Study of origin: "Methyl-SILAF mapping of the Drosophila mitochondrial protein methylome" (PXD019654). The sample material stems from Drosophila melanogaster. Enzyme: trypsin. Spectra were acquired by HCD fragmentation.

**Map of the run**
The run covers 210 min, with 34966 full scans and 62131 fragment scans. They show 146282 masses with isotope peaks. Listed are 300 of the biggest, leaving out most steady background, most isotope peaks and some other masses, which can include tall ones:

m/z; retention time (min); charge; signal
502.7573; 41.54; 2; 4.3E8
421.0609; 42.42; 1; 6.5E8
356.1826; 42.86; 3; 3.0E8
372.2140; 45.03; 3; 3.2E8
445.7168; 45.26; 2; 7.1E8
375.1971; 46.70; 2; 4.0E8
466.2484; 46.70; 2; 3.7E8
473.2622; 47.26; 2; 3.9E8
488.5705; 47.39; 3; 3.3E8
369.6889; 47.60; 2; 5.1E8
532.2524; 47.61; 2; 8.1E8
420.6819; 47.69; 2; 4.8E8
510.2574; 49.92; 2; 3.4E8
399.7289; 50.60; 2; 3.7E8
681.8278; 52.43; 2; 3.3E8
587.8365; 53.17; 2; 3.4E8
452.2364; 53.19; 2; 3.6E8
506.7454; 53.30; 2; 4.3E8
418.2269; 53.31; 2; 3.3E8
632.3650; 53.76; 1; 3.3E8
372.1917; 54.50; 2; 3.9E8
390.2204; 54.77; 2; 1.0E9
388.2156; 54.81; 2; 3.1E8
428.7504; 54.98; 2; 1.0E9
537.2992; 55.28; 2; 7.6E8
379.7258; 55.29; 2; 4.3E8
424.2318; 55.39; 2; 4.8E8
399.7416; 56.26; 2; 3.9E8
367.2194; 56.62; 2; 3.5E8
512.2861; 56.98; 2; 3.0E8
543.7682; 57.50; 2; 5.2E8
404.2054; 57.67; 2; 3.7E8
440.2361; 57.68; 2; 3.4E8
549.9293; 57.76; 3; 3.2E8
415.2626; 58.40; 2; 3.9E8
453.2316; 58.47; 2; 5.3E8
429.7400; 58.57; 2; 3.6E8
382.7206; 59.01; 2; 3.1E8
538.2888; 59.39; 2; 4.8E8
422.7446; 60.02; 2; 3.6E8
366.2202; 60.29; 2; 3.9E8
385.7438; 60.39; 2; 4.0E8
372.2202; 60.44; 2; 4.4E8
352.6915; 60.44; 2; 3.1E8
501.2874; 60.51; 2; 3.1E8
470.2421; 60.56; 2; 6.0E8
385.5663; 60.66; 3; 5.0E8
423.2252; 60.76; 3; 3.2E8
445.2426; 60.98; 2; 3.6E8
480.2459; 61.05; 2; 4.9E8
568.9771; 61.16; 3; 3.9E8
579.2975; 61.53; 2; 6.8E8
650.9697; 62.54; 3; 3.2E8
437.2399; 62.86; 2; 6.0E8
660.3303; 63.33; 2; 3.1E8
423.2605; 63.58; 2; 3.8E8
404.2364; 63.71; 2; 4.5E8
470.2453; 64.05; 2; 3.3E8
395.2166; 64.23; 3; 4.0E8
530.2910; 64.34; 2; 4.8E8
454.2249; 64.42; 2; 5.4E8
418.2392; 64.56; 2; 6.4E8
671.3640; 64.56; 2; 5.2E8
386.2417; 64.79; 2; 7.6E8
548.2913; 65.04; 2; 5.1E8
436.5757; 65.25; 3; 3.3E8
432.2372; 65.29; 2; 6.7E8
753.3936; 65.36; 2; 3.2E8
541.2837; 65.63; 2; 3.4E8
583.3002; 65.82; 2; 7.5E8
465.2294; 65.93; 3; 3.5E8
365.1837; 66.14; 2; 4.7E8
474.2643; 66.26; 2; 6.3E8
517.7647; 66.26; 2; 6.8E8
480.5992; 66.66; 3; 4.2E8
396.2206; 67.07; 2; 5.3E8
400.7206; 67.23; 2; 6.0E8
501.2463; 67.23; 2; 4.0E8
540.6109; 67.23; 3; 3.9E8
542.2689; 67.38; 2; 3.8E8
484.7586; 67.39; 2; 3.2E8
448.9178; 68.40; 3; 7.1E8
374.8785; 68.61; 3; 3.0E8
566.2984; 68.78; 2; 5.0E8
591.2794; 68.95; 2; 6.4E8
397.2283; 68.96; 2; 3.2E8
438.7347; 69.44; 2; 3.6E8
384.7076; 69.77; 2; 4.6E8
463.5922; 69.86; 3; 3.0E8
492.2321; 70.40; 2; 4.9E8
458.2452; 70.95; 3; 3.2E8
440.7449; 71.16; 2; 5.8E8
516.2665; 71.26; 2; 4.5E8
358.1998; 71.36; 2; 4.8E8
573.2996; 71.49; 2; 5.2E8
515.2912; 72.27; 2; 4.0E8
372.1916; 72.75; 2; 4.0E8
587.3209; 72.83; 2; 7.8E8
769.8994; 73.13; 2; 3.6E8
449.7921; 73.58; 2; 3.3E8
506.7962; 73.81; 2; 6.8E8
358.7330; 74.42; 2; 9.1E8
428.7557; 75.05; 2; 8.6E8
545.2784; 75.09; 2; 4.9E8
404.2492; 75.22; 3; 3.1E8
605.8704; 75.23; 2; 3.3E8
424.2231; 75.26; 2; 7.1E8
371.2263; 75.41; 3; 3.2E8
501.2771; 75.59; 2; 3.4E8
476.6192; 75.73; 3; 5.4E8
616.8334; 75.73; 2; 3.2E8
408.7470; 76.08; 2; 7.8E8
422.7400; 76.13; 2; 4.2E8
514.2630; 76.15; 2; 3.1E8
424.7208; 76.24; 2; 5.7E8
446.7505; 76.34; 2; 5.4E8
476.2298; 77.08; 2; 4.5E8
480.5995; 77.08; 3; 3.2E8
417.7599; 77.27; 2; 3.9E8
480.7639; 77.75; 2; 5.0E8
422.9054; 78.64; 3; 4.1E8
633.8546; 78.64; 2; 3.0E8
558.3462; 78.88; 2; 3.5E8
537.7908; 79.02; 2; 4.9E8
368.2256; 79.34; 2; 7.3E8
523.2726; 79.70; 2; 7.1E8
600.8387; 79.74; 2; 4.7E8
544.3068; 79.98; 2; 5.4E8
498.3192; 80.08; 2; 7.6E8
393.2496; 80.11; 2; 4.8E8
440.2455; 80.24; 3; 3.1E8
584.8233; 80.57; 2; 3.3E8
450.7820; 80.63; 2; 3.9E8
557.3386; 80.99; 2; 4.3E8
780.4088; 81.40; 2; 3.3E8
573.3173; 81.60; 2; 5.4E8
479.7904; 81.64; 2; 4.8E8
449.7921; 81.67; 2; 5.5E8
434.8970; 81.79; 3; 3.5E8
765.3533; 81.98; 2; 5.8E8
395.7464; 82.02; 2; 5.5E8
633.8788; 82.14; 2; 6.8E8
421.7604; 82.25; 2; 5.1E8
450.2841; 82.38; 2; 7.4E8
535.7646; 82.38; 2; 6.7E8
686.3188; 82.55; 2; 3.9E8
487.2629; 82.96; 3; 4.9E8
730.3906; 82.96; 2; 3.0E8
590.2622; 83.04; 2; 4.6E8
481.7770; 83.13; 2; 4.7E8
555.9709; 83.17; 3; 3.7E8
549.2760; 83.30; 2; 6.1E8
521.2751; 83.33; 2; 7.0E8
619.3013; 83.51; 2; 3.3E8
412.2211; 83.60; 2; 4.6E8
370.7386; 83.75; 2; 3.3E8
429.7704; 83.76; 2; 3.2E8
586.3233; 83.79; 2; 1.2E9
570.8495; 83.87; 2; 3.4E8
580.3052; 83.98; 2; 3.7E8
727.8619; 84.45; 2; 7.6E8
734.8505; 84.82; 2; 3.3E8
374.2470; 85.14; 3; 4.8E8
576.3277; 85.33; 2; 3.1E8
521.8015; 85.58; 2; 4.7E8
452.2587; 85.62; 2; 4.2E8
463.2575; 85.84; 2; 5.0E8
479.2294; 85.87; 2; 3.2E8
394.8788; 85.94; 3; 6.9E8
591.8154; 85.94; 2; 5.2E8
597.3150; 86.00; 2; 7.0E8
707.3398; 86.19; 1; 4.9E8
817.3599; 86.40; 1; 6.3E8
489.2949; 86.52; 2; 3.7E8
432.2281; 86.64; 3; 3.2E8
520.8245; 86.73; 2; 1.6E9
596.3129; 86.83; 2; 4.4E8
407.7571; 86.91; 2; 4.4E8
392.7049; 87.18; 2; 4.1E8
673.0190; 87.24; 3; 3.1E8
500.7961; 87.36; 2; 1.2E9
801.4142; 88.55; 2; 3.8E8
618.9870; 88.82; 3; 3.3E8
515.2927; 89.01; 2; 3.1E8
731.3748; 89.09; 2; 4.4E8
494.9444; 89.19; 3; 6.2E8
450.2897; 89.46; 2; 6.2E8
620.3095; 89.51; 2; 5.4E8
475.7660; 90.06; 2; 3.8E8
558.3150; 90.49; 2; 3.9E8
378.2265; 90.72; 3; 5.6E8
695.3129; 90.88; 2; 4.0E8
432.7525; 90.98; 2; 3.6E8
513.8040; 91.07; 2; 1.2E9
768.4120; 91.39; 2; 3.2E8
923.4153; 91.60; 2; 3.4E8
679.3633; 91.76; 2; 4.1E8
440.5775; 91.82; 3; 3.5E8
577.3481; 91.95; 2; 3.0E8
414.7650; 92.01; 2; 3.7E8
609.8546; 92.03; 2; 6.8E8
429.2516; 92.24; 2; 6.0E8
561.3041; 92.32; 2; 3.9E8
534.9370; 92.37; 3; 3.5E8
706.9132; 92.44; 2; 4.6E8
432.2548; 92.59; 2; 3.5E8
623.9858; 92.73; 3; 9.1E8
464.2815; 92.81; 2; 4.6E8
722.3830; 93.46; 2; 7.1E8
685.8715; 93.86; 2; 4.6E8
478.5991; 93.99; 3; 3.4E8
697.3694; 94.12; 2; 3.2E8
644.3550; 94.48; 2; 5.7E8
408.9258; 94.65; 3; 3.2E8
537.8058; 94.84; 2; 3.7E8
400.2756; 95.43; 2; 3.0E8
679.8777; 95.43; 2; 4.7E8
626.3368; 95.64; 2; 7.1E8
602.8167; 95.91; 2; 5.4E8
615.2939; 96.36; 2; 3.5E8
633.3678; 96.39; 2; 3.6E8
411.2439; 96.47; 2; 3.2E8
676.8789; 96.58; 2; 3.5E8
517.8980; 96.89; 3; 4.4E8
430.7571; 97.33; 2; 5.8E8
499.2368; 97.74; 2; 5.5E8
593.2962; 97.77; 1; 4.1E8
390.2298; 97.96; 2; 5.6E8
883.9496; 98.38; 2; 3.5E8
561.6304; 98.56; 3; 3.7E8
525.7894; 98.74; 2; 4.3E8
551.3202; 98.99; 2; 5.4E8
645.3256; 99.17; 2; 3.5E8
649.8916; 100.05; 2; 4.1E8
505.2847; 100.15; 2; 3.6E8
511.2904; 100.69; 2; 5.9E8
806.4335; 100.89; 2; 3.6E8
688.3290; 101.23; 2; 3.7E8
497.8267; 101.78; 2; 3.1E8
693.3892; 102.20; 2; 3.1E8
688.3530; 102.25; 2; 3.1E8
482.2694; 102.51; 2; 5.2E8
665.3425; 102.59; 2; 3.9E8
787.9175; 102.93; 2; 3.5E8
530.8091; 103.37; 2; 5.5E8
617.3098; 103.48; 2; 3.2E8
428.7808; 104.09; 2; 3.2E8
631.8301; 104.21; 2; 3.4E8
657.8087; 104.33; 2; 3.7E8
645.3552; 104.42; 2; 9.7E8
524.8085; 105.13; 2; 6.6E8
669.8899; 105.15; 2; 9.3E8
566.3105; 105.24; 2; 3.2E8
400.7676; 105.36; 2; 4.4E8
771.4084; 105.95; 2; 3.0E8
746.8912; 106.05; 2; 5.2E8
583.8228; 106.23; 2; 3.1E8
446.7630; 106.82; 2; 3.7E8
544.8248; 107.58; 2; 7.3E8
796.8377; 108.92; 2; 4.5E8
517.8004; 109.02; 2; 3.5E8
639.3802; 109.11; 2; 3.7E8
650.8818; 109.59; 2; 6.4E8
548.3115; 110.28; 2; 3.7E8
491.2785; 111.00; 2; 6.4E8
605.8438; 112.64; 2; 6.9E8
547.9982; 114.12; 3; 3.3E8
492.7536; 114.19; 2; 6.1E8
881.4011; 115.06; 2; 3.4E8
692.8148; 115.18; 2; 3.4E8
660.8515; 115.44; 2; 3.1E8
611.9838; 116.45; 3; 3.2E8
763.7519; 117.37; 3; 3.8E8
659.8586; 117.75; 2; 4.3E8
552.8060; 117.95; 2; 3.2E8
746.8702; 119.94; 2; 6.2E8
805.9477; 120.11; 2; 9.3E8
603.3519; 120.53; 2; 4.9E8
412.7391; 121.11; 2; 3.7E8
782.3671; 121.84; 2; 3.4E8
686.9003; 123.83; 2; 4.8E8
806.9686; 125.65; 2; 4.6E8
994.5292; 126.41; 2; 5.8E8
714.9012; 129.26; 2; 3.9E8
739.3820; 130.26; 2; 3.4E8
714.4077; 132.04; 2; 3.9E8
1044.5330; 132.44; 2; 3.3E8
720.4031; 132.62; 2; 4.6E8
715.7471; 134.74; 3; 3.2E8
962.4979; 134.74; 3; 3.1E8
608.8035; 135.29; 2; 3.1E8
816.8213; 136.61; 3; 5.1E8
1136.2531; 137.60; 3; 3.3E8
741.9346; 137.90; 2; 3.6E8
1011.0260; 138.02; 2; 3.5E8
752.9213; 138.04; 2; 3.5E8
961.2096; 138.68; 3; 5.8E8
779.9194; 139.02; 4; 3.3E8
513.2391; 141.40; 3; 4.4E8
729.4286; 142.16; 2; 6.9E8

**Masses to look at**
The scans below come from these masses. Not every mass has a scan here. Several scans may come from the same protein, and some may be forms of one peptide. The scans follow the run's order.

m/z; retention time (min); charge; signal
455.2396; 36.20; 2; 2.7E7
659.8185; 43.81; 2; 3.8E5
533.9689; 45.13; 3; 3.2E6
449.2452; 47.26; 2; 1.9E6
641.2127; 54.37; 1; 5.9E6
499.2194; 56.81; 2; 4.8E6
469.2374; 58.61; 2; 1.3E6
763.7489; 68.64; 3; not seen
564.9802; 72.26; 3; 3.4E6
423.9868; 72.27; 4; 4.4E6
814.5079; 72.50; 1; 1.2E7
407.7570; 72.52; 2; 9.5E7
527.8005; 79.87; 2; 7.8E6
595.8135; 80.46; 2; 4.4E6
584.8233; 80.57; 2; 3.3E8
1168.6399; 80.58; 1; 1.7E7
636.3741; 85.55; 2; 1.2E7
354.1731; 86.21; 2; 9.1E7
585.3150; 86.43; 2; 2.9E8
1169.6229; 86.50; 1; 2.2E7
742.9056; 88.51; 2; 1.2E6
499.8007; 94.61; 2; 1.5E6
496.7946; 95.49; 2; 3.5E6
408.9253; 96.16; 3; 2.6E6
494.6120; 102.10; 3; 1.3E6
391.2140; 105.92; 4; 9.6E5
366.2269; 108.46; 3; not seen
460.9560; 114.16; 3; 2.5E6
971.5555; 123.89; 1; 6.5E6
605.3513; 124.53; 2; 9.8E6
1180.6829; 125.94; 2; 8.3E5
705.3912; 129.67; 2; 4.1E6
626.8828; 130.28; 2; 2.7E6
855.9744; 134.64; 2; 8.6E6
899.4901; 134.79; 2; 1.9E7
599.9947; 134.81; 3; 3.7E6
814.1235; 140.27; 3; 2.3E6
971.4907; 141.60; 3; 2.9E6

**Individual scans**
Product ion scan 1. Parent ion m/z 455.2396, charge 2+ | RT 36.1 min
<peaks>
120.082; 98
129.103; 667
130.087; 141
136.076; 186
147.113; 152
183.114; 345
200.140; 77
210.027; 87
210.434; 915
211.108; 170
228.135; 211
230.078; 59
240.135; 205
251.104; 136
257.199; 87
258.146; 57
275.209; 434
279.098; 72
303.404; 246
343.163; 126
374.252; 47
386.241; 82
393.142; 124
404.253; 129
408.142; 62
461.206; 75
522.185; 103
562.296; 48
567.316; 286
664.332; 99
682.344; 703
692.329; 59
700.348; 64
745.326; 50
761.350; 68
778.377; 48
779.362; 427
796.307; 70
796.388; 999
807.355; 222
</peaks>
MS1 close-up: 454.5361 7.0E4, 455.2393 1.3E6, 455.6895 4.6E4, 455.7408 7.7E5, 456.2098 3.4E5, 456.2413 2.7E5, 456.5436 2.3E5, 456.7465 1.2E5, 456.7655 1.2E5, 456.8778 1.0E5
Labelled peaks: {"129.103": "y1-H2O", "130.087": "y1-NH3", "136.076": "imm Y", "147.113": "y1", "200.140": "a2", "211.108": "b2-NH3", "228.135": "b2", "230.078": "internal-ND", "240.135": "internal-EK-H2O", "251.104": "internal-DY-CO", "257.199": "y2-H2O", "258.146": "internal-EK", "275.209": "y2", "279.098": "internal-DY", "343.163": "b3", "386.241": "y3-H2O", "393.142": "internal-NDY", "404.253": "y3", "408.142": "internal-DYE", "522.185": "internal-NDYE", "567.316": "y4", "664.332": "y5-H2O", "682.344": "y5", "778.377": "y6-H2O", "779.362": "y6-NH3", "796.388": "y6"}
Possible peptides: {"LNDYEKK": "99%"}

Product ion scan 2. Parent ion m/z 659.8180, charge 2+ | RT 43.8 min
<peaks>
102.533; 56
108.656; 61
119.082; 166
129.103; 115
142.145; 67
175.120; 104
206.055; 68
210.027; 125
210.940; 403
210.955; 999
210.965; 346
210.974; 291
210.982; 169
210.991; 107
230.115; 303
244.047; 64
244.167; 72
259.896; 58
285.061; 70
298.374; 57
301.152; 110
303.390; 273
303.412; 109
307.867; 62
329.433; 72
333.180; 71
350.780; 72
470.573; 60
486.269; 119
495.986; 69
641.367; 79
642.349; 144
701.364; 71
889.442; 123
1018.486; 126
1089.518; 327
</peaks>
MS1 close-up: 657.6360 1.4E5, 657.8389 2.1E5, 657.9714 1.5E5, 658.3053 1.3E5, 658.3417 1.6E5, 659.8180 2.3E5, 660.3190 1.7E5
Labelled peaks: {"175.120": "y1", "230.115": "b2", "301.152": "b3", "486.269": "y4", "701.364": "y6", "889.442": "y8", "1018.486": "y9", "1089.518": "y10"}
Possible peptides: {"TQAESTNTPVDR": "99%"}

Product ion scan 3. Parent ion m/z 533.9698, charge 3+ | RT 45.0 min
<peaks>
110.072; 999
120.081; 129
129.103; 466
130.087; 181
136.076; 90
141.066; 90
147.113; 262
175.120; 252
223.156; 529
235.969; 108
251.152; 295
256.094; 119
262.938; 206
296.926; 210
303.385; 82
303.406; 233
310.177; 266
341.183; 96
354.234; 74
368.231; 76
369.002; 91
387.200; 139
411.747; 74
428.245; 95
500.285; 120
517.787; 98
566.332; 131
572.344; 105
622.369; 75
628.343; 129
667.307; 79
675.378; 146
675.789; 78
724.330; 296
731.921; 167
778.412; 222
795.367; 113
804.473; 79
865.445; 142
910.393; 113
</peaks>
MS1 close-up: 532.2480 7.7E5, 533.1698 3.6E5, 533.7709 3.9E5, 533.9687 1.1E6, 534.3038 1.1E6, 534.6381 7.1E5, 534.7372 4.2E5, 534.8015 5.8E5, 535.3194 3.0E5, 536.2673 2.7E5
Labelled peaks: {"110.072": "imm H", "129.103": "y1-H2O", "130.087": "y1-NH3", "136.076": "imm Y", "147.113": "y1", "368.231": "y6^2", "411.747": "y7^2", "628.343": "b11^2", "778.412": "b7", "804.473": "y7-H2O", "865.445": "b8"}
Possible peptides: {"LSAHQIQSAYRVVK": "30%"}
Probably co-isolated: GTDAGYEAER [z=2] - y1 175.120, y5 667.307, y6 724.330, y7 795.367, y8 910.393

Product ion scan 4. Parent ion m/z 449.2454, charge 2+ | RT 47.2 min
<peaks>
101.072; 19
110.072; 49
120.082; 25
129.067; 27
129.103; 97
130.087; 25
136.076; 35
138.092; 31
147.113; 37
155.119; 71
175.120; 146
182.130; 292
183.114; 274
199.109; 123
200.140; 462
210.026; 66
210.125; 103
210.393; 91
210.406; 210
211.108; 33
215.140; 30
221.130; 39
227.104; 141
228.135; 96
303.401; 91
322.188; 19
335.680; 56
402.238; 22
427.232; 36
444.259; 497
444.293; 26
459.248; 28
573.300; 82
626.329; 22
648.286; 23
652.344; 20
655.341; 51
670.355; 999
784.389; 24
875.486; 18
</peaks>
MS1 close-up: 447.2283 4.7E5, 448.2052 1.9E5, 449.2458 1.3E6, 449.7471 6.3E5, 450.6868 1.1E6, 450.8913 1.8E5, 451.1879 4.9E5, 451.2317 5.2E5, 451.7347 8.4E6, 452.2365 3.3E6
Labelled peaks: {"101.072": "a1", "175.120": "y1", "199.109": "internal-PT", "200.140": "a2", "210.125": "b2-H2O", "211.108": "b2-NH3", "227.104": "internal-PE", "228.135": "b2", "335.680": "y6^2", "427.232": "y4-NH3", "444.259": "y4", "573.300": "y5", "652.344": "y6-H2O", "670.355": "y6"}
Possible peptides: {"QVPEPTAR": "95%"}

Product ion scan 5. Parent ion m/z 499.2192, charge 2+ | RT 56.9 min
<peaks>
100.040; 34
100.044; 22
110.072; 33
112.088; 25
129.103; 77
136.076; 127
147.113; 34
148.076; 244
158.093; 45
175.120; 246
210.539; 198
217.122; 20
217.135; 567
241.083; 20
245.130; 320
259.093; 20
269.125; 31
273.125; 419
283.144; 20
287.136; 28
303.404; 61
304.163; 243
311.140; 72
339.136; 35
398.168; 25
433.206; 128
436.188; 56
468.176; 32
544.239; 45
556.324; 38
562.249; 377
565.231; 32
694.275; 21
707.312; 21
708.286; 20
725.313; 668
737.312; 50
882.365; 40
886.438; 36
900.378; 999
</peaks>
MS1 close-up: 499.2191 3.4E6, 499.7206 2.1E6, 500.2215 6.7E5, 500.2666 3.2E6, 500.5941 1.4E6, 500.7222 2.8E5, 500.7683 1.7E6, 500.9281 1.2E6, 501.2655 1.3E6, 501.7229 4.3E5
Labelled peaks: {"112.088": "imm R-NH3", "136.076": "imm Y", "158.093": "y1-NH3", "175.120": "y1", "241.083": "internal-EE-H2O", "259.093": "internal-EE", "287.136": "y2-NH3", "304.163": "y2", "433.206": "y3", "436.188": "b4", "544.239": "y4-H2O", "562.249": "y4", "565.231": "b5", "694.275": "b6", "708.286": "y5-NH3", "725.313": "y5"}
Possible peptides: {"TGNYEEQ[+0.9840]R": "70%"}

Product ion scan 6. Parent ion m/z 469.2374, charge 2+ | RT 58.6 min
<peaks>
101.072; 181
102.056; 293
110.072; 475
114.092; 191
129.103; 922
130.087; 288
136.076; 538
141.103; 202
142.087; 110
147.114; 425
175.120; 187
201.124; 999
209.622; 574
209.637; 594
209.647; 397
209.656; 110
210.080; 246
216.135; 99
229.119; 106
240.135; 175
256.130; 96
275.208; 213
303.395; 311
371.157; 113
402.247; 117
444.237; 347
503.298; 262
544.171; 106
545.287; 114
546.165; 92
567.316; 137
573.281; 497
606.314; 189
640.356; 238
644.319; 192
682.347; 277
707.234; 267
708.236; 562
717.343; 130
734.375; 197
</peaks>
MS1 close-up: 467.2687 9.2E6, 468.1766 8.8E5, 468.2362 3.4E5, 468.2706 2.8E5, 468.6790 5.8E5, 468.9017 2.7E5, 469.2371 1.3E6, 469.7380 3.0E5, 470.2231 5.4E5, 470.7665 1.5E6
Compared with scan 1, the neutral mass is about 28.00 Da heavier. Recurring here: scan 1's y1, y2, y4 and y5. Moved by the same mass: scan 1's b2 to 256.130, b3 to 371.157.
Labelled peaks: {"102.056": "imm E", "114.092": "a1", "129.103": "y1-H2O", "130.087": "y1-NH3", "136.076": "imm Y", "142.087": "b1", "147.114": "y1", "256.130": "b2", "275.208": "y2", "371.157": "b3", "567.316": "y4", "682.347": "y5"}
Possible peptides: {"[+27.9949]-LNDYEKK": "90%"}

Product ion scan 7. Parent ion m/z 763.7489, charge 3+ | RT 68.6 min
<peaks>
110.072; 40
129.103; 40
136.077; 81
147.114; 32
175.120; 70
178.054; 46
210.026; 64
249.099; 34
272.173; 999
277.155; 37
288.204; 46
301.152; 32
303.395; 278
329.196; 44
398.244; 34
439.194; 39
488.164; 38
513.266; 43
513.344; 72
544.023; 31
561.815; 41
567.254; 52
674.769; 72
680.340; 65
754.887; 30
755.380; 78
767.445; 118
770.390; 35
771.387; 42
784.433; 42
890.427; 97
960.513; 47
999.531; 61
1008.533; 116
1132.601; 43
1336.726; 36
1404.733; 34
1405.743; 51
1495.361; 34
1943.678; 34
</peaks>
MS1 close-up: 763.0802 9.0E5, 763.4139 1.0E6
Labelled peaks: none made
Possible peptides: no reliable match

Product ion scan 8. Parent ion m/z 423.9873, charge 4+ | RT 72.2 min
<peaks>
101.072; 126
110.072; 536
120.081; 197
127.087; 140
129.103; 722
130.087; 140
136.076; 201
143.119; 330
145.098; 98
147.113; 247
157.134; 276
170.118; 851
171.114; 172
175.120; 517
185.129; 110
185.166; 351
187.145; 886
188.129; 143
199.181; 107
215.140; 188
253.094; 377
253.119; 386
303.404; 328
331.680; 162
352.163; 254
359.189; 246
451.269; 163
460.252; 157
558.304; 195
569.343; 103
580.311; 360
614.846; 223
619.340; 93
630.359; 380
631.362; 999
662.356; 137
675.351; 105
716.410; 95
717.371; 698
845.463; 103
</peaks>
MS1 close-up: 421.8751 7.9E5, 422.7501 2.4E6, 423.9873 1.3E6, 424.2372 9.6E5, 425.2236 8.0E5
Labelled peaks: {"110.072": "imm H", "136.076": "imm Y", "175.120": "y1", "185.166": "a2", "352.163": "internal-VDH", "359.189": "y5^2", "451.269": "y3", "558.304": "y9^2", "580.311": "y4", "614.846": "y10^2", "717.371": "y5", "845.463": "y6"}
Possible peptides: {"LVDHIGNVKHELYR": "75%"}

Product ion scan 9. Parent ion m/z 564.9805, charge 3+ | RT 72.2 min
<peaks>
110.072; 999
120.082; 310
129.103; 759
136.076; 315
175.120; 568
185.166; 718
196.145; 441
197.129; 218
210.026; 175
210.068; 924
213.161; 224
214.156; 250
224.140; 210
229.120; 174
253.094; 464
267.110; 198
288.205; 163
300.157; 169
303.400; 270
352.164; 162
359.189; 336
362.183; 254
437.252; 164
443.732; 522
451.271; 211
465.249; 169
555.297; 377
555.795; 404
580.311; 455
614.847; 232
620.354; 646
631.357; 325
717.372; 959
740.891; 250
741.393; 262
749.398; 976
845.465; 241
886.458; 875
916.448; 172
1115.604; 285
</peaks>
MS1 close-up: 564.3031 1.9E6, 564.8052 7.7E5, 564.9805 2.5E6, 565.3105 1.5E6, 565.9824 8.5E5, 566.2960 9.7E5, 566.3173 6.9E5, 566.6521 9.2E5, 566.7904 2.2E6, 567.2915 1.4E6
Labelled peaks: {"110.072": "imm H", "136.076": "imm Y", "175.120": "y1", "185.166": "a2", "213.161": "b2", "253.094": "internal-DH", "267.110": "internal-HE", "352.164": "internal-VDH", "359.189": "y5^2", "437.252": "a4", "451.271": "y3", "465.249": "b4", "580.311": "y4", "614.847": "y10^2", "717.372": "y5", "740.891": "y12^2", "741.393": "y12^2 13C", "749.398": "b7", "845.465": "y6", "1115.604": "y9"}
Possible peptides: {"LVDHIGNVKHELYR": "75%"}

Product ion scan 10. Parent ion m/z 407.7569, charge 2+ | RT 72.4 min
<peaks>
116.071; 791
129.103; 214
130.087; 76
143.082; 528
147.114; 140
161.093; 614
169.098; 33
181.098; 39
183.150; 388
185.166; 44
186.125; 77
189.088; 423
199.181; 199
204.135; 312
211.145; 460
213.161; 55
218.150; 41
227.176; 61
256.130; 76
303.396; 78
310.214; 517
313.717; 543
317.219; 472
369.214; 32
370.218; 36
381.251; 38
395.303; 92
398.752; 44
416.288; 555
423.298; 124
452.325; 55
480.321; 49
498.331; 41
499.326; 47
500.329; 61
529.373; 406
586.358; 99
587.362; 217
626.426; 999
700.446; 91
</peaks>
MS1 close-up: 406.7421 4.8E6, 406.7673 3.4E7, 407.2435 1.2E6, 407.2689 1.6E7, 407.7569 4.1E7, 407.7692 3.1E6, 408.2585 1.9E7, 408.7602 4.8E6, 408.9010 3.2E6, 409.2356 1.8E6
Labelled peaks: {"129.103": "y1-H2O", "130.087": "y1-NH3", "147.114": "y1", "161.093": "a2", "183.150": "internal-PL-CO", "185.166": "internal-LV-CO", "186.125": "y2-H2O", "189.088": "b2", "204.135": "y2", "211.145": "internal-PL", "213.161": "internal-LV", "310.214": "internal-PLV", "313.717": "y6^2", "317.219": "y3", "398.752": "precursor-H2O^2", "416.288": "y4", "423.298": "internal-PLVL", "480.321": "internal-PLVLG", "529.373": "y5", "626.426": "y6"}
Possible peptides: {"STPLVLGK": "99%"}

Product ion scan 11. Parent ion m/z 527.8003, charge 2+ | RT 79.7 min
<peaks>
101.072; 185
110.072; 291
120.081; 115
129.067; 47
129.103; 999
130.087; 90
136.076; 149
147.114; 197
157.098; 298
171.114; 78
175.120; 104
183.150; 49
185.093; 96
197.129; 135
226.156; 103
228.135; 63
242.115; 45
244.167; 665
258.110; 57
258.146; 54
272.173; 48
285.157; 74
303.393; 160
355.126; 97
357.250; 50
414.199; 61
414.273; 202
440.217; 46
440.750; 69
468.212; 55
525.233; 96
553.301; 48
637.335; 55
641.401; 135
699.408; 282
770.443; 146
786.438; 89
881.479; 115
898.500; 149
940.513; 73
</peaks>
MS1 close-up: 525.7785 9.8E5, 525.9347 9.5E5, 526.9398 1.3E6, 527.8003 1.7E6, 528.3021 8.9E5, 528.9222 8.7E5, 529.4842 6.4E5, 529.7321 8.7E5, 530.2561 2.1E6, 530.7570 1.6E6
Labelled peaks: {"101.072": "imm Q", "129.103": "a2", "130.087": "y1-NH3", "147.114": "y1", "157.098": "b2", "171.114": "internal-LG", "226.156": "y2-H2O", "228.135": "internal-VQ", "244.167": "y2", "258.110": "internal-QE", "285.157": "b3", "357.250": "y3", "414.199": "b4", "414.273": "y4", "440.750": "y8-H2O^2", "641.401": "y6", "770.443": "y7", "881.479": "y8-NH3", "898.500": "y8"}
Possible peptides: {"GVQENLGLPK": "99%"}

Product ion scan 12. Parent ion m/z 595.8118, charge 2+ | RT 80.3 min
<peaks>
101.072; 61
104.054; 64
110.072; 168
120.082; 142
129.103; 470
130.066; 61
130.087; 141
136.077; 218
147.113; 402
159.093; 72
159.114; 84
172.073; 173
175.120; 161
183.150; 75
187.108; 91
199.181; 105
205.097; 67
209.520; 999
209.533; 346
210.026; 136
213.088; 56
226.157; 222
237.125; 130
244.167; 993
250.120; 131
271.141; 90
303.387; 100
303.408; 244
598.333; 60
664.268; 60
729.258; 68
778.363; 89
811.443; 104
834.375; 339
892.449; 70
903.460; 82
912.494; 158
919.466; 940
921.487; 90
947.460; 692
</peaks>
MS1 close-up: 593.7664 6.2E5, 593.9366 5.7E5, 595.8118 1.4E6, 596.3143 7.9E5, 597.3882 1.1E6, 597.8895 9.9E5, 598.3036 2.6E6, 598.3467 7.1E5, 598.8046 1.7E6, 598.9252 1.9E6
Labelled peaks: {"101.072": "imm Q", "129.103": "y1-H2O", "130.087": "y1-NH3", "147.113": "y1", "172.073": "b2", "226.157": "y2-H2O", "244.167": "y2", "271.141": "b3", "664.268": "b6", "834.375": "b8", "903.460": "y8-NH3", "919.466": "a9", "947.460": "b9"}
Possible peptides: {"NGVQENLGLPK with a sodium ion in place of a proton (+21.982 Da) (unlocalised)": "90%"}

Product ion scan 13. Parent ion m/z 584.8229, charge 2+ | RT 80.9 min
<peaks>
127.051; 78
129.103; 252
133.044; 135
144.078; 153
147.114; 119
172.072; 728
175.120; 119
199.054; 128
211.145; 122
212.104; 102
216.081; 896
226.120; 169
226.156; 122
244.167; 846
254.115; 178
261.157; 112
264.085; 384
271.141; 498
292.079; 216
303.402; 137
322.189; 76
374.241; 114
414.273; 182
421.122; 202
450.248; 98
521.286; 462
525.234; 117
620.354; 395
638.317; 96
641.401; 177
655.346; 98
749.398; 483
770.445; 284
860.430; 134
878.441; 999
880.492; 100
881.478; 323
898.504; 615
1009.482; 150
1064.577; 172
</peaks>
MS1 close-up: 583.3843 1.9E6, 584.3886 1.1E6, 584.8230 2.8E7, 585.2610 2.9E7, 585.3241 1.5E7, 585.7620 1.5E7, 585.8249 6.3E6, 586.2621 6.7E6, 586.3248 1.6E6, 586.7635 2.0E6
Compared with scan 12, this peptide measures about 21.98 Da lighter. The peaks in common include scan 12's b2, b3, y1 and y2.
Labelled peaks: {"129.103": "y1-H2O", "144.078": "a2", "147.114": "y1", "172.072": "b2", "226.156": "y2-H2O", "244.167": "y2", "254.115": "b3-NH3", "271.141": "b3", "414.273": "y4", "641.401": "y6", "770.445": "y7", "880.492": "y8-H2O", "881.478": "y8-NH3", "898.504": "y8"}
Possible peptides: {"NGVQENLGLPK": "99%"}
Probably co-isolated: C[+57.0215]MEEVAQFR [z=2] - y1 175.120, b2 292.079, y2 322.189, b3 421.122, y3 450.248, y4 521.286, y5 620.354, y6 749.398, y7 878.441, y8 1009.482

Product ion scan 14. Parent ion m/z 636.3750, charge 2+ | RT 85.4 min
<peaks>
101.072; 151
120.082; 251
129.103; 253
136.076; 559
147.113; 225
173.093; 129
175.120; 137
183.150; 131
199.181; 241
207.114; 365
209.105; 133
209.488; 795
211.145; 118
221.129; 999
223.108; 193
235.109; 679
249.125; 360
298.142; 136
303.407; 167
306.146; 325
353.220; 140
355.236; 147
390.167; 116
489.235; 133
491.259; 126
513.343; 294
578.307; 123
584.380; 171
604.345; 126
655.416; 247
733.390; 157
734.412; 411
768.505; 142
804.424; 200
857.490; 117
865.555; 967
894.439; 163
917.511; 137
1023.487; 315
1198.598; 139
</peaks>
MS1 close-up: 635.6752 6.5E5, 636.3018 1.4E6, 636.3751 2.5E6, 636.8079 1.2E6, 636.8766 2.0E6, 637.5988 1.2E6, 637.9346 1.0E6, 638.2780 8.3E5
Labelled peaks: {"129.103": "y1-H2O", "136.076": "imm Y", "147.113": "y1", "207.114": "a2", "235.109": "b2", "306.146": "b3", "353.220": "internal-PLAA", "513.343": "y5", "584.380": "y6", "655.416": "y7", "768.505": "y8", "865.555": "y9"}
Possible peptides: {"YAATPLAAPVVAK": "99%"}
Probably co-isolated: VNAGHVPGTDVGPVISAASR [z=3] - y1 175.120, y5 491.259, b6 578.307, y6 604.345, y9 857.490

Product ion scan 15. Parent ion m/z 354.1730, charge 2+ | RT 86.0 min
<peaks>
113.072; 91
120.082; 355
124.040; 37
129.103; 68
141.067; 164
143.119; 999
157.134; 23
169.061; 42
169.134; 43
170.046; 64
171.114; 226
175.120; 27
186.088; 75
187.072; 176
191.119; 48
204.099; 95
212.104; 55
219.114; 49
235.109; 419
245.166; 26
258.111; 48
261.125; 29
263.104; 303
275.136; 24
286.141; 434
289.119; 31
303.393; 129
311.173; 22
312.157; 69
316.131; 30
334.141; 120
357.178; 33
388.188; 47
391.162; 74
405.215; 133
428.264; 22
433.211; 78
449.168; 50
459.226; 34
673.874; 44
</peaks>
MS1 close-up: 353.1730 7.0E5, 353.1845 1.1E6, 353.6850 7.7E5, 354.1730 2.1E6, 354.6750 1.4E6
Labelled peaks: {"120.082": "imm F", "143.119": "a2", "171.114": "b2", "186.088": "y2-H2O", "187.072": "y2-NH3", "191.119": "internal-FA-CO", "204.099": "y2", "219.114": "internal-FA", "235.109": "internal-DF-CO", "258.111": "y3-NH3", "263.104": "internal-DF", "275.136": "y3", "286.141": "b3", "334.141": "internal-DFA", "405.215": "a4", "433.211": "b4"}
Possible peptides: {"GIDFANA": "80%"}

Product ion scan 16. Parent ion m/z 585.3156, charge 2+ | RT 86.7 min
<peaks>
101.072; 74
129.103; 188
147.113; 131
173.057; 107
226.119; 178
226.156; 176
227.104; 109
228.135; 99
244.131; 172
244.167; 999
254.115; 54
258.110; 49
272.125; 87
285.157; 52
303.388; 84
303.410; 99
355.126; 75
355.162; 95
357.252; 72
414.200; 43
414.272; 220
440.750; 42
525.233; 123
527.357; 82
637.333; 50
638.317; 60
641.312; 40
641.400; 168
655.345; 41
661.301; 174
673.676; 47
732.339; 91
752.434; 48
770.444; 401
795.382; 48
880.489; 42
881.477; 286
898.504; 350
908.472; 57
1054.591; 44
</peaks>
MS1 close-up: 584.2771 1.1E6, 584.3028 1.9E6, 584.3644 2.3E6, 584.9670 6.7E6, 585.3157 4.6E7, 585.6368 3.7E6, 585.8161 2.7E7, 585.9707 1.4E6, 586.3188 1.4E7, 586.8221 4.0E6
Compared with scan 13, this peptide measures about 0.99 Da heavier. The peaks in common include scan 13's y1, y2, y4, y6, y7 and y8. Shifted by that mass: scan 13's b2 to 173.057, b3 to 272.125.
Labelled peaks: {"101.072": "imm Q", "129.103": "y1-H2O", "147.113": "y1", "173.057": "b2", "226.156": "y2-H2O", "228.135": "internal-VQ", "244.131": "a3", "244.167": "y2", "254.115": "b3-H2O", "258.110": "internal-QE", "272.125": "b3", "285.157": "internal-GVQ", "357.252": "y3", "414.200": "internal-GVQE", "414.272": "y4", "440.750": "y8-H2O^2", "527.357": "y5", "641.400": "y6", "752.434": "y7-H2O", "770.444": "y7", "880.489": "y8-H2O", "881.477": "y8-NH3", "898.504": "y8", "1054.591": "y10"}
Possible peptides: {"N[+0.9840]GVQENLGLPK": "99%"}

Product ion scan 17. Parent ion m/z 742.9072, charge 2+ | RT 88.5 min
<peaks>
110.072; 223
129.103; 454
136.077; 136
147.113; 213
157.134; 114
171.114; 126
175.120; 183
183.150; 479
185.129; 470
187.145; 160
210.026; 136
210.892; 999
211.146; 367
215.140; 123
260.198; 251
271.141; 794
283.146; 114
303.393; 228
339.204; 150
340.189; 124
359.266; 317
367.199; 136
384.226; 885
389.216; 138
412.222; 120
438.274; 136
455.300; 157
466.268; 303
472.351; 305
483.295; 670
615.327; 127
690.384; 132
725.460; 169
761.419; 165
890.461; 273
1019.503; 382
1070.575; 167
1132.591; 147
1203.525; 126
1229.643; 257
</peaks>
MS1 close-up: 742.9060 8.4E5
Labelled peaks: none made
Possible peptides: no peptide assigned

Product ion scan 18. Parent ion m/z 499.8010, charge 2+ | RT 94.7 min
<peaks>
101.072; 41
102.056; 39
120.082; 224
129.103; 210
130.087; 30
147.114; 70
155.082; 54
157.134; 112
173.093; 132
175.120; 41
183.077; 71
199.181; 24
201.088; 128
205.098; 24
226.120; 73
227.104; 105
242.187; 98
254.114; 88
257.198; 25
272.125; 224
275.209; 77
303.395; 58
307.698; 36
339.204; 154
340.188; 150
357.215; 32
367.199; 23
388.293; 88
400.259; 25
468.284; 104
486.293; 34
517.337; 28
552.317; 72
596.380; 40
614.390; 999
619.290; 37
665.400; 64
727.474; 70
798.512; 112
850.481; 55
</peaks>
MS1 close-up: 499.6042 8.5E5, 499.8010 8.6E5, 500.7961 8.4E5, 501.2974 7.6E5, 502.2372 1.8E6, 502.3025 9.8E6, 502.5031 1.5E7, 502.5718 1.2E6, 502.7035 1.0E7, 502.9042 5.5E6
Labelled peaks: {"102.056": "a1", "129.103": "y1-H2O", "130.087": "y1-NH3", "147.114": "y1", "173.093": "a2", "183.077": "b2-H2O", "201.088": "b2", "227.104": "internal-PE", "242.187": "internal-LK", "254.114": "b3-H2O", "257.198": "y2-H2O", "272.125": "b3", "275.209": "y2", "307.698": "y5^2", "340.188": "internal-IPE", "367.199": "b4-H2O", "388.293": "y3", "468.284": "internal-PELK", "517.337": "y4", "596.380": "y5-H2O", "614.390": "y5", "727.474": "y6", "798.512": "y7"}
Possible peptides: {"EAAIPELKK": "99%"}

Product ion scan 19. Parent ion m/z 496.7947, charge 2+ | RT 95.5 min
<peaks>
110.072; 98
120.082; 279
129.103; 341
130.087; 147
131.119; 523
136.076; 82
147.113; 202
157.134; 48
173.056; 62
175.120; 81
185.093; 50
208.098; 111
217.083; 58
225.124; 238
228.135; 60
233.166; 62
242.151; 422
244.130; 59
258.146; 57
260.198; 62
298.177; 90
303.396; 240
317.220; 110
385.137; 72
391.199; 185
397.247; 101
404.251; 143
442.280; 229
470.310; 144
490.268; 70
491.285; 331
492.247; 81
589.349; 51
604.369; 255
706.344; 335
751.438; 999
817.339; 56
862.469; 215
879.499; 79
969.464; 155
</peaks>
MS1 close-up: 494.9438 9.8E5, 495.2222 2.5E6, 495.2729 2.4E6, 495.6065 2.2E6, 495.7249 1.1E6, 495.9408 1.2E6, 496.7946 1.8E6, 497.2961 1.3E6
Labelled peaks: {"120.082": "imm F", "129.103": "y1-H2O", "130.087": "y1-NH3", "147.113": "y1", "225.124": "b2-NH3", "242.151": "b2", "258.146": "internal-IGS", "491.285": "y5", "604.369": "y6", "751.438": "y7", "862.469": "y8-NH3", "879.499": "y8"}
Possible peptides: {"LQFIGSLSK": "98%"}

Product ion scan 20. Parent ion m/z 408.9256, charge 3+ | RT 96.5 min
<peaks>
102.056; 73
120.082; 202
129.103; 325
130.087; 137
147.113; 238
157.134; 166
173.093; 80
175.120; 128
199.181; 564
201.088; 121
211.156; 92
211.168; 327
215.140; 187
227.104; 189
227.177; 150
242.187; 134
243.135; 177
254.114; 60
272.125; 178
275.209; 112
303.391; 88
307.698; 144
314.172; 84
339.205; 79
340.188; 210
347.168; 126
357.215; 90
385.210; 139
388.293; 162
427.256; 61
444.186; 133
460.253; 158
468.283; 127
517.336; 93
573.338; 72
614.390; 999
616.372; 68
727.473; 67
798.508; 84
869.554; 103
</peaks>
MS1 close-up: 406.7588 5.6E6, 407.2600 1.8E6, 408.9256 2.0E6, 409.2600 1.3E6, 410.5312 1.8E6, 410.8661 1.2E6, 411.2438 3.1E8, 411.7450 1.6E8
Against scan 18, the neutral mass is about 226.17 Da heavier. Shared peaks include scan 18's y1, y2, y3, y4, y5, y5^2, y6 and y7. Moved by the same mass: scan 18's b2 to 427.256 (b4 here).
Labelled peaks: {"102.056": "imm E", "129.103": "y1-H2O", "130.087": "y1-NH3", "147.113": "y1", "173.093": "internal-EA-CO", "199.181": "a2", "201.088": "internal-EA", "215.140": "internal-LE-CO", "227.104": "internal-PE", "227.177": "b2", "242.187": "internal-LK", "243.135": "internal-LE", "254.114": "internal-EAA-H2O", "272.125": "internal-EAA", "275.209": "y2", "307.698": "y5^2", "314.172": "internal-LEA", "340.188": "internal-IPE", "385.210": "internal-LEAA", "388.293": "y3", "427.256": "b4", "468.283": "internal-PELK", "517.336": "y4", "614.390": "y5", "727.473": "y6", "798.508": "y7", "869.554": "y8"}
Possible peptides: {"LLEAAIPELKK": "99%"}

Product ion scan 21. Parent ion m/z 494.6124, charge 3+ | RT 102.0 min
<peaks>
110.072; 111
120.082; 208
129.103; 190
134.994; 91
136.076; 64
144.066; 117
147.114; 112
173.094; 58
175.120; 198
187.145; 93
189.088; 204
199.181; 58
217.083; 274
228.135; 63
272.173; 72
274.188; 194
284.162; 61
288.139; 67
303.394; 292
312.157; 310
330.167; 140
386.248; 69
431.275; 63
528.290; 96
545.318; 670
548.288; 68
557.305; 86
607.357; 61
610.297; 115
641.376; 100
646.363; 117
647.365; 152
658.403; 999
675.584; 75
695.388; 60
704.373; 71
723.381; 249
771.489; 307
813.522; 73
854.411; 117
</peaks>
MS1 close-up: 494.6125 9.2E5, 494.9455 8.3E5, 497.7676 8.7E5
Labelled peaks: {"129.103": "y1-H2O", "147.114": "y1", "199.181": "a2", "528.290": "y5-NH3", "545.318": "y5", "641.376": "y6-NH3", "658.403": "y6"}
Possible peptides: {"LLNANNPSLPMGIK": "50%"}

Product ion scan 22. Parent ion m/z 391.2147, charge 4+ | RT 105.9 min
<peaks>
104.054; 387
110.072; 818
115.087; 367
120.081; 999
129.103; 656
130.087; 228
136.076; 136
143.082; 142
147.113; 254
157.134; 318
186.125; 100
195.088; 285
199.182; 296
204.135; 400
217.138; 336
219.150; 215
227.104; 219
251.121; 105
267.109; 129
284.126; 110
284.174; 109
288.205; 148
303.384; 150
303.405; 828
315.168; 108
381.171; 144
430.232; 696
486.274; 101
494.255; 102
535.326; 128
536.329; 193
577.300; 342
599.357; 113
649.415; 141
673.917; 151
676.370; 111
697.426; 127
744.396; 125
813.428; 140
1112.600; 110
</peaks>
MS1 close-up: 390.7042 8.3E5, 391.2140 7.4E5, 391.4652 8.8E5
Labelled peaks: {"110.072": "imm H", "115.087": "a2", "120.081": "imm F", "129.103": "y1-H2O", "130.087": "y1-NH3", "143.082": "b2", "147.113": "y1", "186.125": "y2-H2O", "195.088": "internal-GH", "204.135": "y2", "227.104": "internal-PE", "284.126": "internal-PEG", "315.168": "y3-H2O", "381.171": "internal-GHW", "430.232": "y4", "494.255": "internal-LGHW", "577.300": "y5", "676.370": "y6", "813.428": "y7", "1112.600": "y9"}
Possible peptides: {"AALGHWIHVFPEGK": "99%"}

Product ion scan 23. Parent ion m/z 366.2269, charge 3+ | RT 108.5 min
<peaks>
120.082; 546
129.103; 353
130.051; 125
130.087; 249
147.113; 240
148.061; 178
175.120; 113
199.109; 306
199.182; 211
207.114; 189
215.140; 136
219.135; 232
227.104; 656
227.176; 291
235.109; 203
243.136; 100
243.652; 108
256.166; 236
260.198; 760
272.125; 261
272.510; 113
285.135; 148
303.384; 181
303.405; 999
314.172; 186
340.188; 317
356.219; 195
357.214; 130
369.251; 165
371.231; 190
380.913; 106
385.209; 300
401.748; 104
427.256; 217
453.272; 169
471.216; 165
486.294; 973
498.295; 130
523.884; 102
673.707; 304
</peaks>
Against scan 20, this peptide measures about 128.10 Da lighter. Recurring here: that scan's b2, b4 and y1. Moved by the same mass, divided by the ion's charge: scan 20's y3 to 260.198 (y2 here), y5 to 486.294 (y4 here), y5^2 to 243.652 (y4^2 here).
Labelled peaks: {"129.103": "y1-H2O", "130.087": "y1-NH3", "147.113": "y1", "199.182": "a2", "227.176": "b2", "243.652": "y4^2", "256.166": "internal-AAI", "260.198": "y2", "272.125": "internal-EAA", "314.172": "internal-LEA", "340.188": "internal-IPE", "356.219": "b3", "371.231": "y7^2", "385.209": "internal-LEAA", "427.256": "b4", "453.272": "internal-IPEL", "486.294": "y4", "498.295": "b5"}
Possible peptides: {"LLEAAIPELK": "99%"}

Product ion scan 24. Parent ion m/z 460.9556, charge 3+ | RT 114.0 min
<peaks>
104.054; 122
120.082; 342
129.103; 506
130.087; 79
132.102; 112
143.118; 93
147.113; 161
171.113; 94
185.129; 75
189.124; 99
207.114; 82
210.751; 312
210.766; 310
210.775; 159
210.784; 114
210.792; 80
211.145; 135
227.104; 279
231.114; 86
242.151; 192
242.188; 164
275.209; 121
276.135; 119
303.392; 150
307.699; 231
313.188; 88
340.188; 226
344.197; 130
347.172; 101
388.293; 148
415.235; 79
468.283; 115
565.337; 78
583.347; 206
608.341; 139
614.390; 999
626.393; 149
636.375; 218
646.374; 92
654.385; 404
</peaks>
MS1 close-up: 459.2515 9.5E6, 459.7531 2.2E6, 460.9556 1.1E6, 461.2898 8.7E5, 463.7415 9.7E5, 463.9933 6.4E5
Labelled peaks: none made
Possible peptides: not identified

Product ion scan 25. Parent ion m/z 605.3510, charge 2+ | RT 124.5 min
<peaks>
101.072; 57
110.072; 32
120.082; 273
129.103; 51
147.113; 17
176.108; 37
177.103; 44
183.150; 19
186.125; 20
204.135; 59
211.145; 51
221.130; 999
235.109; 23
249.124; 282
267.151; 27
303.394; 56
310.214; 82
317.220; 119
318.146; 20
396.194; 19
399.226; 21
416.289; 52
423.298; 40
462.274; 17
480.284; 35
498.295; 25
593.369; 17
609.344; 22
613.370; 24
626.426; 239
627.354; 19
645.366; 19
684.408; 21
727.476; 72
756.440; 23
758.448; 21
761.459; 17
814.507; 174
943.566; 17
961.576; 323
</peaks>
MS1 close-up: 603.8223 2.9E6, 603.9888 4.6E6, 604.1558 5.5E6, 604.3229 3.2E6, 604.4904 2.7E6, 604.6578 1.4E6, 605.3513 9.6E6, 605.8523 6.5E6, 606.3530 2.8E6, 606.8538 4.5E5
Against scan 10, the neutral mass is about 395.19 Da heavier. Shared peaks include that scan's y1, y2, y3, y4 and y6.
Labelled peaks: {"120.082": "imm F", "129.103": "y1-H2O", "147.113": "y1", "183.150": "internal-PL-CO", "186.125": "y2-H2O", "204.135": "y2", "211.145": "internal-PL", "221.130": "a2", "235.109": "internal-FS", "249.124": "b2", "310.214": "internal-PLV", "317.220": "y3", "396.194": "b3", "399.226": "internal-STPL", "416.289": "y4", "423.298": "internal-PLVL", "626.426": "y6", "727.476": "y7", "814.507": "y8", "943.566": "y9-H2O", "961.576": "y9"}
Possible peptides: {"TFFSTPLVLGK": "99%"}

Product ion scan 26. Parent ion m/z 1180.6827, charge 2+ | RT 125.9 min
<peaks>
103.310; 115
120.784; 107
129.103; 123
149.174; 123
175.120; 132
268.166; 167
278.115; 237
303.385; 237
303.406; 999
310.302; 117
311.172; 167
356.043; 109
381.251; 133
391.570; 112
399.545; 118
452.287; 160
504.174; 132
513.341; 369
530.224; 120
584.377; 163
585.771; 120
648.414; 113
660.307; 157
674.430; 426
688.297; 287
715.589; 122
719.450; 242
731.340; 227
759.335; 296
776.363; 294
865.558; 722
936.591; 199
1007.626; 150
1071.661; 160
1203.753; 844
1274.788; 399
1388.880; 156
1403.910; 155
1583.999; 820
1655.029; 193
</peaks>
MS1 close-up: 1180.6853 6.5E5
Labelled peaks: {"129.103": "y1-H2O", "268.166": "internal-APV", "278.115": "b2", "311.172": "internal-AAAP", "381.251": "internal-APVI", "513.341": "y5", "584.377": "y6", "688.297": "b7-NH3", "759.335": "b8-NH3", "776.363": "b8", "865.558": "y9", "936.591": "y10", "1007.626": "y11", "1203.753": "y13", "1274.788": "y14", "1583.999": "y17", "1655.029": "y18"}
Possible peptides: {"NYN[+0.9840]GIAAAPVIAPVAAPLAAPVVAK as its M+1 isotope": "90%"}

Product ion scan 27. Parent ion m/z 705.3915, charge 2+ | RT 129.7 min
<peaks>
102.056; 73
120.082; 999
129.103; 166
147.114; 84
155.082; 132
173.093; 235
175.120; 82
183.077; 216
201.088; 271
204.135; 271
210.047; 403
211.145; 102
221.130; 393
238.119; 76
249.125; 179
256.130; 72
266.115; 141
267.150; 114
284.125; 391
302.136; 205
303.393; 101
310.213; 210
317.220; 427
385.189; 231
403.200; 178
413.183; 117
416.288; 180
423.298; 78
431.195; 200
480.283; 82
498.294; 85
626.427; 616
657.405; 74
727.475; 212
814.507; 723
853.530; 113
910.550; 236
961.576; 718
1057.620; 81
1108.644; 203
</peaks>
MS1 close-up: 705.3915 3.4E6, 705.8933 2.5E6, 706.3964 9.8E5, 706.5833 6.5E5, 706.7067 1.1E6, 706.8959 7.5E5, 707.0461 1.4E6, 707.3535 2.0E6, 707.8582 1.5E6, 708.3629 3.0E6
Compared with scan 25, the neutral mass is about 200.08 Da heavier. Shared peaks include scan 25's y1, y2, y3, y4, y6, y7, y8 and y9.
Labelled peaks: {"102.056": "a1", "120.082": "imm F", "129.103": "y1-H2O", "147.114": "y1", "173.093": "a2", "183.077": "b2-H2O", "201.088": "b2", "204.135": "y2", "211.145": "internal-PL", "221.130": "internal-TF-CO", "249.125": "internal-TF", "284.125": "b3-H2O", "302.136": "b3", "310.213": "internal-PLV", "317.220": "y3", "416.288": "y4", "423.298": "internal-PLVL", "431.195": "b4-H2O", "626.427": "y6", "727.475": "y7", "814.507": "y8", "961.576": "y9", "1108.644": "y10"}
Possible peptides: {"EATFFSTPLVLGK": "99%"}

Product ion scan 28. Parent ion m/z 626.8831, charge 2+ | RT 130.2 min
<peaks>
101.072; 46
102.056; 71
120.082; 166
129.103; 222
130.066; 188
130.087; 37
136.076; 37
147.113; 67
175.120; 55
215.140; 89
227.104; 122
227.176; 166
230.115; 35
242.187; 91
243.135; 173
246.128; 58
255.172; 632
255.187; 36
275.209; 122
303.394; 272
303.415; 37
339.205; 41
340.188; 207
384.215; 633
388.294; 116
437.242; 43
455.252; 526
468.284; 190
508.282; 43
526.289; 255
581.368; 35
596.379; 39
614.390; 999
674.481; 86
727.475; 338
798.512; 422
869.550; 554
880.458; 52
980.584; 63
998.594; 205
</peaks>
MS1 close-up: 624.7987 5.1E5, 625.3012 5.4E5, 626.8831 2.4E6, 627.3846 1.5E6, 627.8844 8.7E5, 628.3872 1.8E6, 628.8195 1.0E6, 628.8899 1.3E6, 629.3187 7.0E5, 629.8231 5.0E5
Compared with scan 20, the neutral mass is about 28.00 Da heavier. Recurring here: that scan's y1, y2, y3, y5, y6, y7 and y8. Moved by the same mass: scan 20's b2 to 255.172, b4 to 455.252.
Labelled peaks: {"102.056": "imm E", "129.103": "y1-H2O", "130.087": "y1-NH3", "147.113": "y1", "215.140": "internal-LE-CO", "227.104": "internal-PE", "227.176": "a2", "242.187": "internal-LK", "243.135": "internal-LE", "255.172": "b2", "275.209": "y2", "340.188": "internal-IPE", "384.215": "b3", "388.294": "y3", "437.242": "b4-H2O", "455.252": "b4", "468.284": "internal-PELK", "508.282": "b5-H2O", "526.289": "b5", "596.379": "y5-H2O", "614.390": "y5", "727.475": "y6", "798.512": "y7", "869.550": "y8", "980.584": "y9-H2O", "998.594": "y9"}
Possible peptides: {"[+27.9949]-LLEAAIPELKK": "90%"}

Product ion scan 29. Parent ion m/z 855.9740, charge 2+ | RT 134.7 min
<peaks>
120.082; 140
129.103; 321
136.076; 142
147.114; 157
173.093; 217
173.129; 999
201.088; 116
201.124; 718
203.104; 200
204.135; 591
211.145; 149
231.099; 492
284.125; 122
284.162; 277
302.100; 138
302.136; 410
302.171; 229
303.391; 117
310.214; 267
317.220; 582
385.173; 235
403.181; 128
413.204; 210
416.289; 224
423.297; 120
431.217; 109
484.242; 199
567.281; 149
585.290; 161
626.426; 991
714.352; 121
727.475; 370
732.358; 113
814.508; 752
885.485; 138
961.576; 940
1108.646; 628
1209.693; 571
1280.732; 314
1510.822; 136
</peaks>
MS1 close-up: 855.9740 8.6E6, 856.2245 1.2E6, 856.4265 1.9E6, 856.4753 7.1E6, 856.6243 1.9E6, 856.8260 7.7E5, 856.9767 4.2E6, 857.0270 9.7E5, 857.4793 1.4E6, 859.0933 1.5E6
Compared with scan 27, this peptide measures about 301.17 Da heavier. The peaks in common include scan 27's y2, y3, y4, y6, y7, y8, y9 and y10.
Labelled peaks: {"120.082": "imm F", "129.103": "y1-H2O", "147.114": "y1", "173.093": "internal-AT", "173.129": "a2", "201.088": "internal-EA", "201.124": "b2", "203.104": "internal-TE-CO", "204.135": "y2", "211.145": "internal-PL", "231.099": "internal-TE", "284.125": "internal-TEA-H2O", "284.162": "b3-H2O", "302.136": "internal-TEA", "302.171": "b3", "310.214": "internal-PLV", "317.220": "y3", "403.181": "internal-TEAT", "413.204": "b4-H2O", "416.289": "y4", "423.297": "internal-PLVL", "431.217": "b4", "484.242": "b5-H2O", "585.290": "b6-H2O", "626.426": "y6", "727.475": "y7", "732.358": "b7-H2O", "814.508": "y8", "961.576": "y9", "1108.646": "y10", "1209.693": "y11", "1280.732": "y12", "1510.822": "y14"}
Possible peptides: {"TVTEATFFSTPLVLGK": "99%"}

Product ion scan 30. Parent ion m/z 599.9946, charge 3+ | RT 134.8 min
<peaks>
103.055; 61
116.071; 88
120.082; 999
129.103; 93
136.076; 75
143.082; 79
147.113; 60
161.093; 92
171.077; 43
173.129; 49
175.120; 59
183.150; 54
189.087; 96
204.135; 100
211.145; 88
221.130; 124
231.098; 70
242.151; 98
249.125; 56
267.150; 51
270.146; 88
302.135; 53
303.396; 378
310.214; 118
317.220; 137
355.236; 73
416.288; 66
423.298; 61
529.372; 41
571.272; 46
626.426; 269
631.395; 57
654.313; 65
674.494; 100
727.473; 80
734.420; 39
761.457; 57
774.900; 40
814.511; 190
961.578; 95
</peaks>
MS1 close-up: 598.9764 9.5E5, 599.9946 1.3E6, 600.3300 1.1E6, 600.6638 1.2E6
Against scan 29, this peptide measures about 87.03 Da heavier. Recurring here: scan 29's y1, y2, y3, y4, y6, y7, y8 and y9.
Labelled peaks: {"120.082": "imm F", "129.103": "y1-H2O", "147.113": "y1", "161.093": "a2", "171.077": "b2-H2O", "183.150": "internal-PL-CO", "189.087": "b2", "204.135": "y2", "211.145": "internal-PL", "221.130": "internal-TF-CO", "231.098": "internal-TE", "249.125": "internal-TF", "270.146": "b3-H2O", "302.135": "internal-TEA", "310.214": "internal-PLV", "317.220": "y3", "355.236": "y7-H2O^2", "416.288": "y4", "423.298": "internal-PLVL", "529.372": "y5", "571.272": "b6-H2O", "626.426": "y6", "727.473": "y7", "814.511": "y8", "961.578": "y9"}
Possible peptides: {"STVTEATFFSTPLVLGK": "99%"}

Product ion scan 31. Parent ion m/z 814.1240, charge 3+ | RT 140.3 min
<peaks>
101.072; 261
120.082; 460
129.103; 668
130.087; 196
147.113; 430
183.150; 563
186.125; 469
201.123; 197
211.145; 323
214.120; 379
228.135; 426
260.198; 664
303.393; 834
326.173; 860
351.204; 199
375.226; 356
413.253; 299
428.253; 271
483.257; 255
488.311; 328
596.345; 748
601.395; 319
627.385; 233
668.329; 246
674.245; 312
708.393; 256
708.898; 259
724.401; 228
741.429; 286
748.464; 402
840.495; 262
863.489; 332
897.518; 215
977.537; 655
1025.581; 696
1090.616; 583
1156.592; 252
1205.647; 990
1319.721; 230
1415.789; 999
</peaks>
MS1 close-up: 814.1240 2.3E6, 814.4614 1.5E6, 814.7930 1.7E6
Labelled peaks: {"101.072": "imm Q", "120.082": "imm F", "129.103": "y1-H2O", "130.087": "y1-NH3", "147.113": "y1", "183.150": "internal-PL-CO", "186.125": "b2", "201.123": "internal-VT", "211.145": "internal-PL", "214.120": "internal-NV", "228.135": "internal-QV", "260.198": "y2", "326.173": "internal-PLD", "375.226": "y3", "413.253": "b4", "428.253": "internal-VTLN", "488.311": "y4", "601.395": "y5", "627.385": "b6", "668.329": "internal-PLDLND", "708.393": "y12^2", "708.898": "y12^2 13C", "724.401": "b7-NH3", "741.429": "b7", "748.464": "y6", "840.495": "b8", "863.489": "y7", "897.518": "b9", "977.537": "y8", "1025.581": "b10", "1090.616": "y9", "1205.647": "y10", "1415.789": "y12"}
Possible peptides: {"GKQVTLNVGQPLDLNDFILDLK": "99%"}

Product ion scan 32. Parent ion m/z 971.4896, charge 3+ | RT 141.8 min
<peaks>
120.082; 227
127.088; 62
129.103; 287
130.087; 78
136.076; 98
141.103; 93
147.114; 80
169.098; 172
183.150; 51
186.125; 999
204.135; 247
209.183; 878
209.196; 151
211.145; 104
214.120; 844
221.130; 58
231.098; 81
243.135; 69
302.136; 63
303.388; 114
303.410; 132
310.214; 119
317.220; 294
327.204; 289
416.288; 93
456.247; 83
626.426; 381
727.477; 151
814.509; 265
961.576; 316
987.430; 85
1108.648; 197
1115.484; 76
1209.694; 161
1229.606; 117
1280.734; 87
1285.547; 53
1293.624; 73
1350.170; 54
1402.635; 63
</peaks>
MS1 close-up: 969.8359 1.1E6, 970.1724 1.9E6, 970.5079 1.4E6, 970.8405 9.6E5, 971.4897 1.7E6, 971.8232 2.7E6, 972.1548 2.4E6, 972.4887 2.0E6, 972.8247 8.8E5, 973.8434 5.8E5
Labelled peaks: none made
Possible peptides: not identified

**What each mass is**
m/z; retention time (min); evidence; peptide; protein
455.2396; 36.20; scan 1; LNDYEKK; Mdh2
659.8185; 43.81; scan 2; TQAESTNTPVDR; cora
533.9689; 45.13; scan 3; LSAHQIQSAYRVVK (only a guess); Parp, if the peptide is right
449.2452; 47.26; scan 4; QVPEPTAR; Taz
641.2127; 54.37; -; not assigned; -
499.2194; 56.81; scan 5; TGNYEEQ[+0.9840]R (uncertain); -
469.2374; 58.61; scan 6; [+27.9949]-LNDYEKK; Mdh2
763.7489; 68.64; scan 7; not assigned; -
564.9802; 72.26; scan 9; LVDHIGNVKHELYR (uncertain); -
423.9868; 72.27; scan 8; LVDHIGNVKHELYR (uncertain); -
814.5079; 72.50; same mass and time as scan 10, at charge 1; STPLVLGK; Mdh2
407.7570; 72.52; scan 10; STPLVLGK; Mdh2
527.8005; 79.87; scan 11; GVQENLGLPK; Mdh2
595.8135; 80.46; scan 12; NGVQENLGLPK plus a sodium ion in place of a proton (+21.982 Da), site not determined; Mdh2
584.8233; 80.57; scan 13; NGVQENLGLPK; Mdh2
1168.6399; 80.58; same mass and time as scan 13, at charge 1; NGVQENLGLPK; Mdh2
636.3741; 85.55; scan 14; YAATPLAAPVVAK; 825-Oak
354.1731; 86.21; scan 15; GIDFANA (uncertain); Mdh2, if the peptide is right
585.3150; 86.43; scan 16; N[+0.9840]GVQENLGLPK; Mdh2
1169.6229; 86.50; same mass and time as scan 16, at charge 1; N[+0.9840]GVQENLGLPK; Mdh2
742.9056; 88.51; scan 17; not assigned; -
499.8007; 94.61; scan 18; EAAIPELKK; Mdh2
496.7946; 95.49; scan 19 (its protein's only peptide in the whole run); LQFIGSLSK; BcDNA.GH02340 (Q9U6P5) (rests on one peptide)
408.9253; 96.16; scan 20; LLEAAIPELKK; Mdh2
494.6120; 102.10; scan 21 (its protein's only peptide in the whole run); LLNANNPSLPMGIK (uncertain); RtGEF, if the peptide is right (rests on one peptide)
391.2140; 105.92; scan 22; AALGHWIHVFPEGK; Taz
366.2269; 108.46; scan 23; LLEAAIPELK; Mdh2
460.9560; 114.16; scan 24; not assigned; -
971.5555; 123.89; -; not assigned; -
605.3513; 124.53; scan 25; TFFSTPLVLGK; Mdh2
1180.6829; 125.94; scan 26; NYN[+0.9840]GIAAAPVIAPVAAPLAAPVVAK as its M+1 isotope; 825-Oak
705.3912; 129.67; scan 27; EATFFSTPLVLGK; Mdh2
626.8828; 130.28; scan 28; [+27.9949]-LLEAAIPELKK; Mdh2
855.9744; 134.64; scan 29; TVTEATFFSTPLVLGK; Mdh2
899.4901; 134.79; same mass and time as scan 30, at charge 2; STVTEATFFSTPLVLGK; Mdh2
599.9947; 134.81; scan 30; STVTEATFFSTPLVLGK; Mdh2
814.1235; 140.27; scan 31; GKQVTLNVGQPLDLNDFILDLK; Taz
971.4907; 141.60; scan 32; not assigned; -

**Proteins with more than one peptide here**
- Scans 1, 6, 10, 11, 12, 13, 16, 18, 20, 23, 25, 27, 28, 29 and 30: 11 peptides of Malate dehydrogenase, mitochondrial (Mdh2, Q9VEB1). These scans cover residues 280-325 of its 336 residues. Scan 15 may belong here too.
- Scans 4, 22 and 31: 3 peptides of Tafazzin (Taz, Q9V6G5). These scans cover residues 258-271, 321-342 and 345-352 of its 378 residues.
- Scans 14 and 26: 2 peptides of 825-Oak (825-Oak, Q8IQU7). These scans cover residues 59-96 of its 129 residues.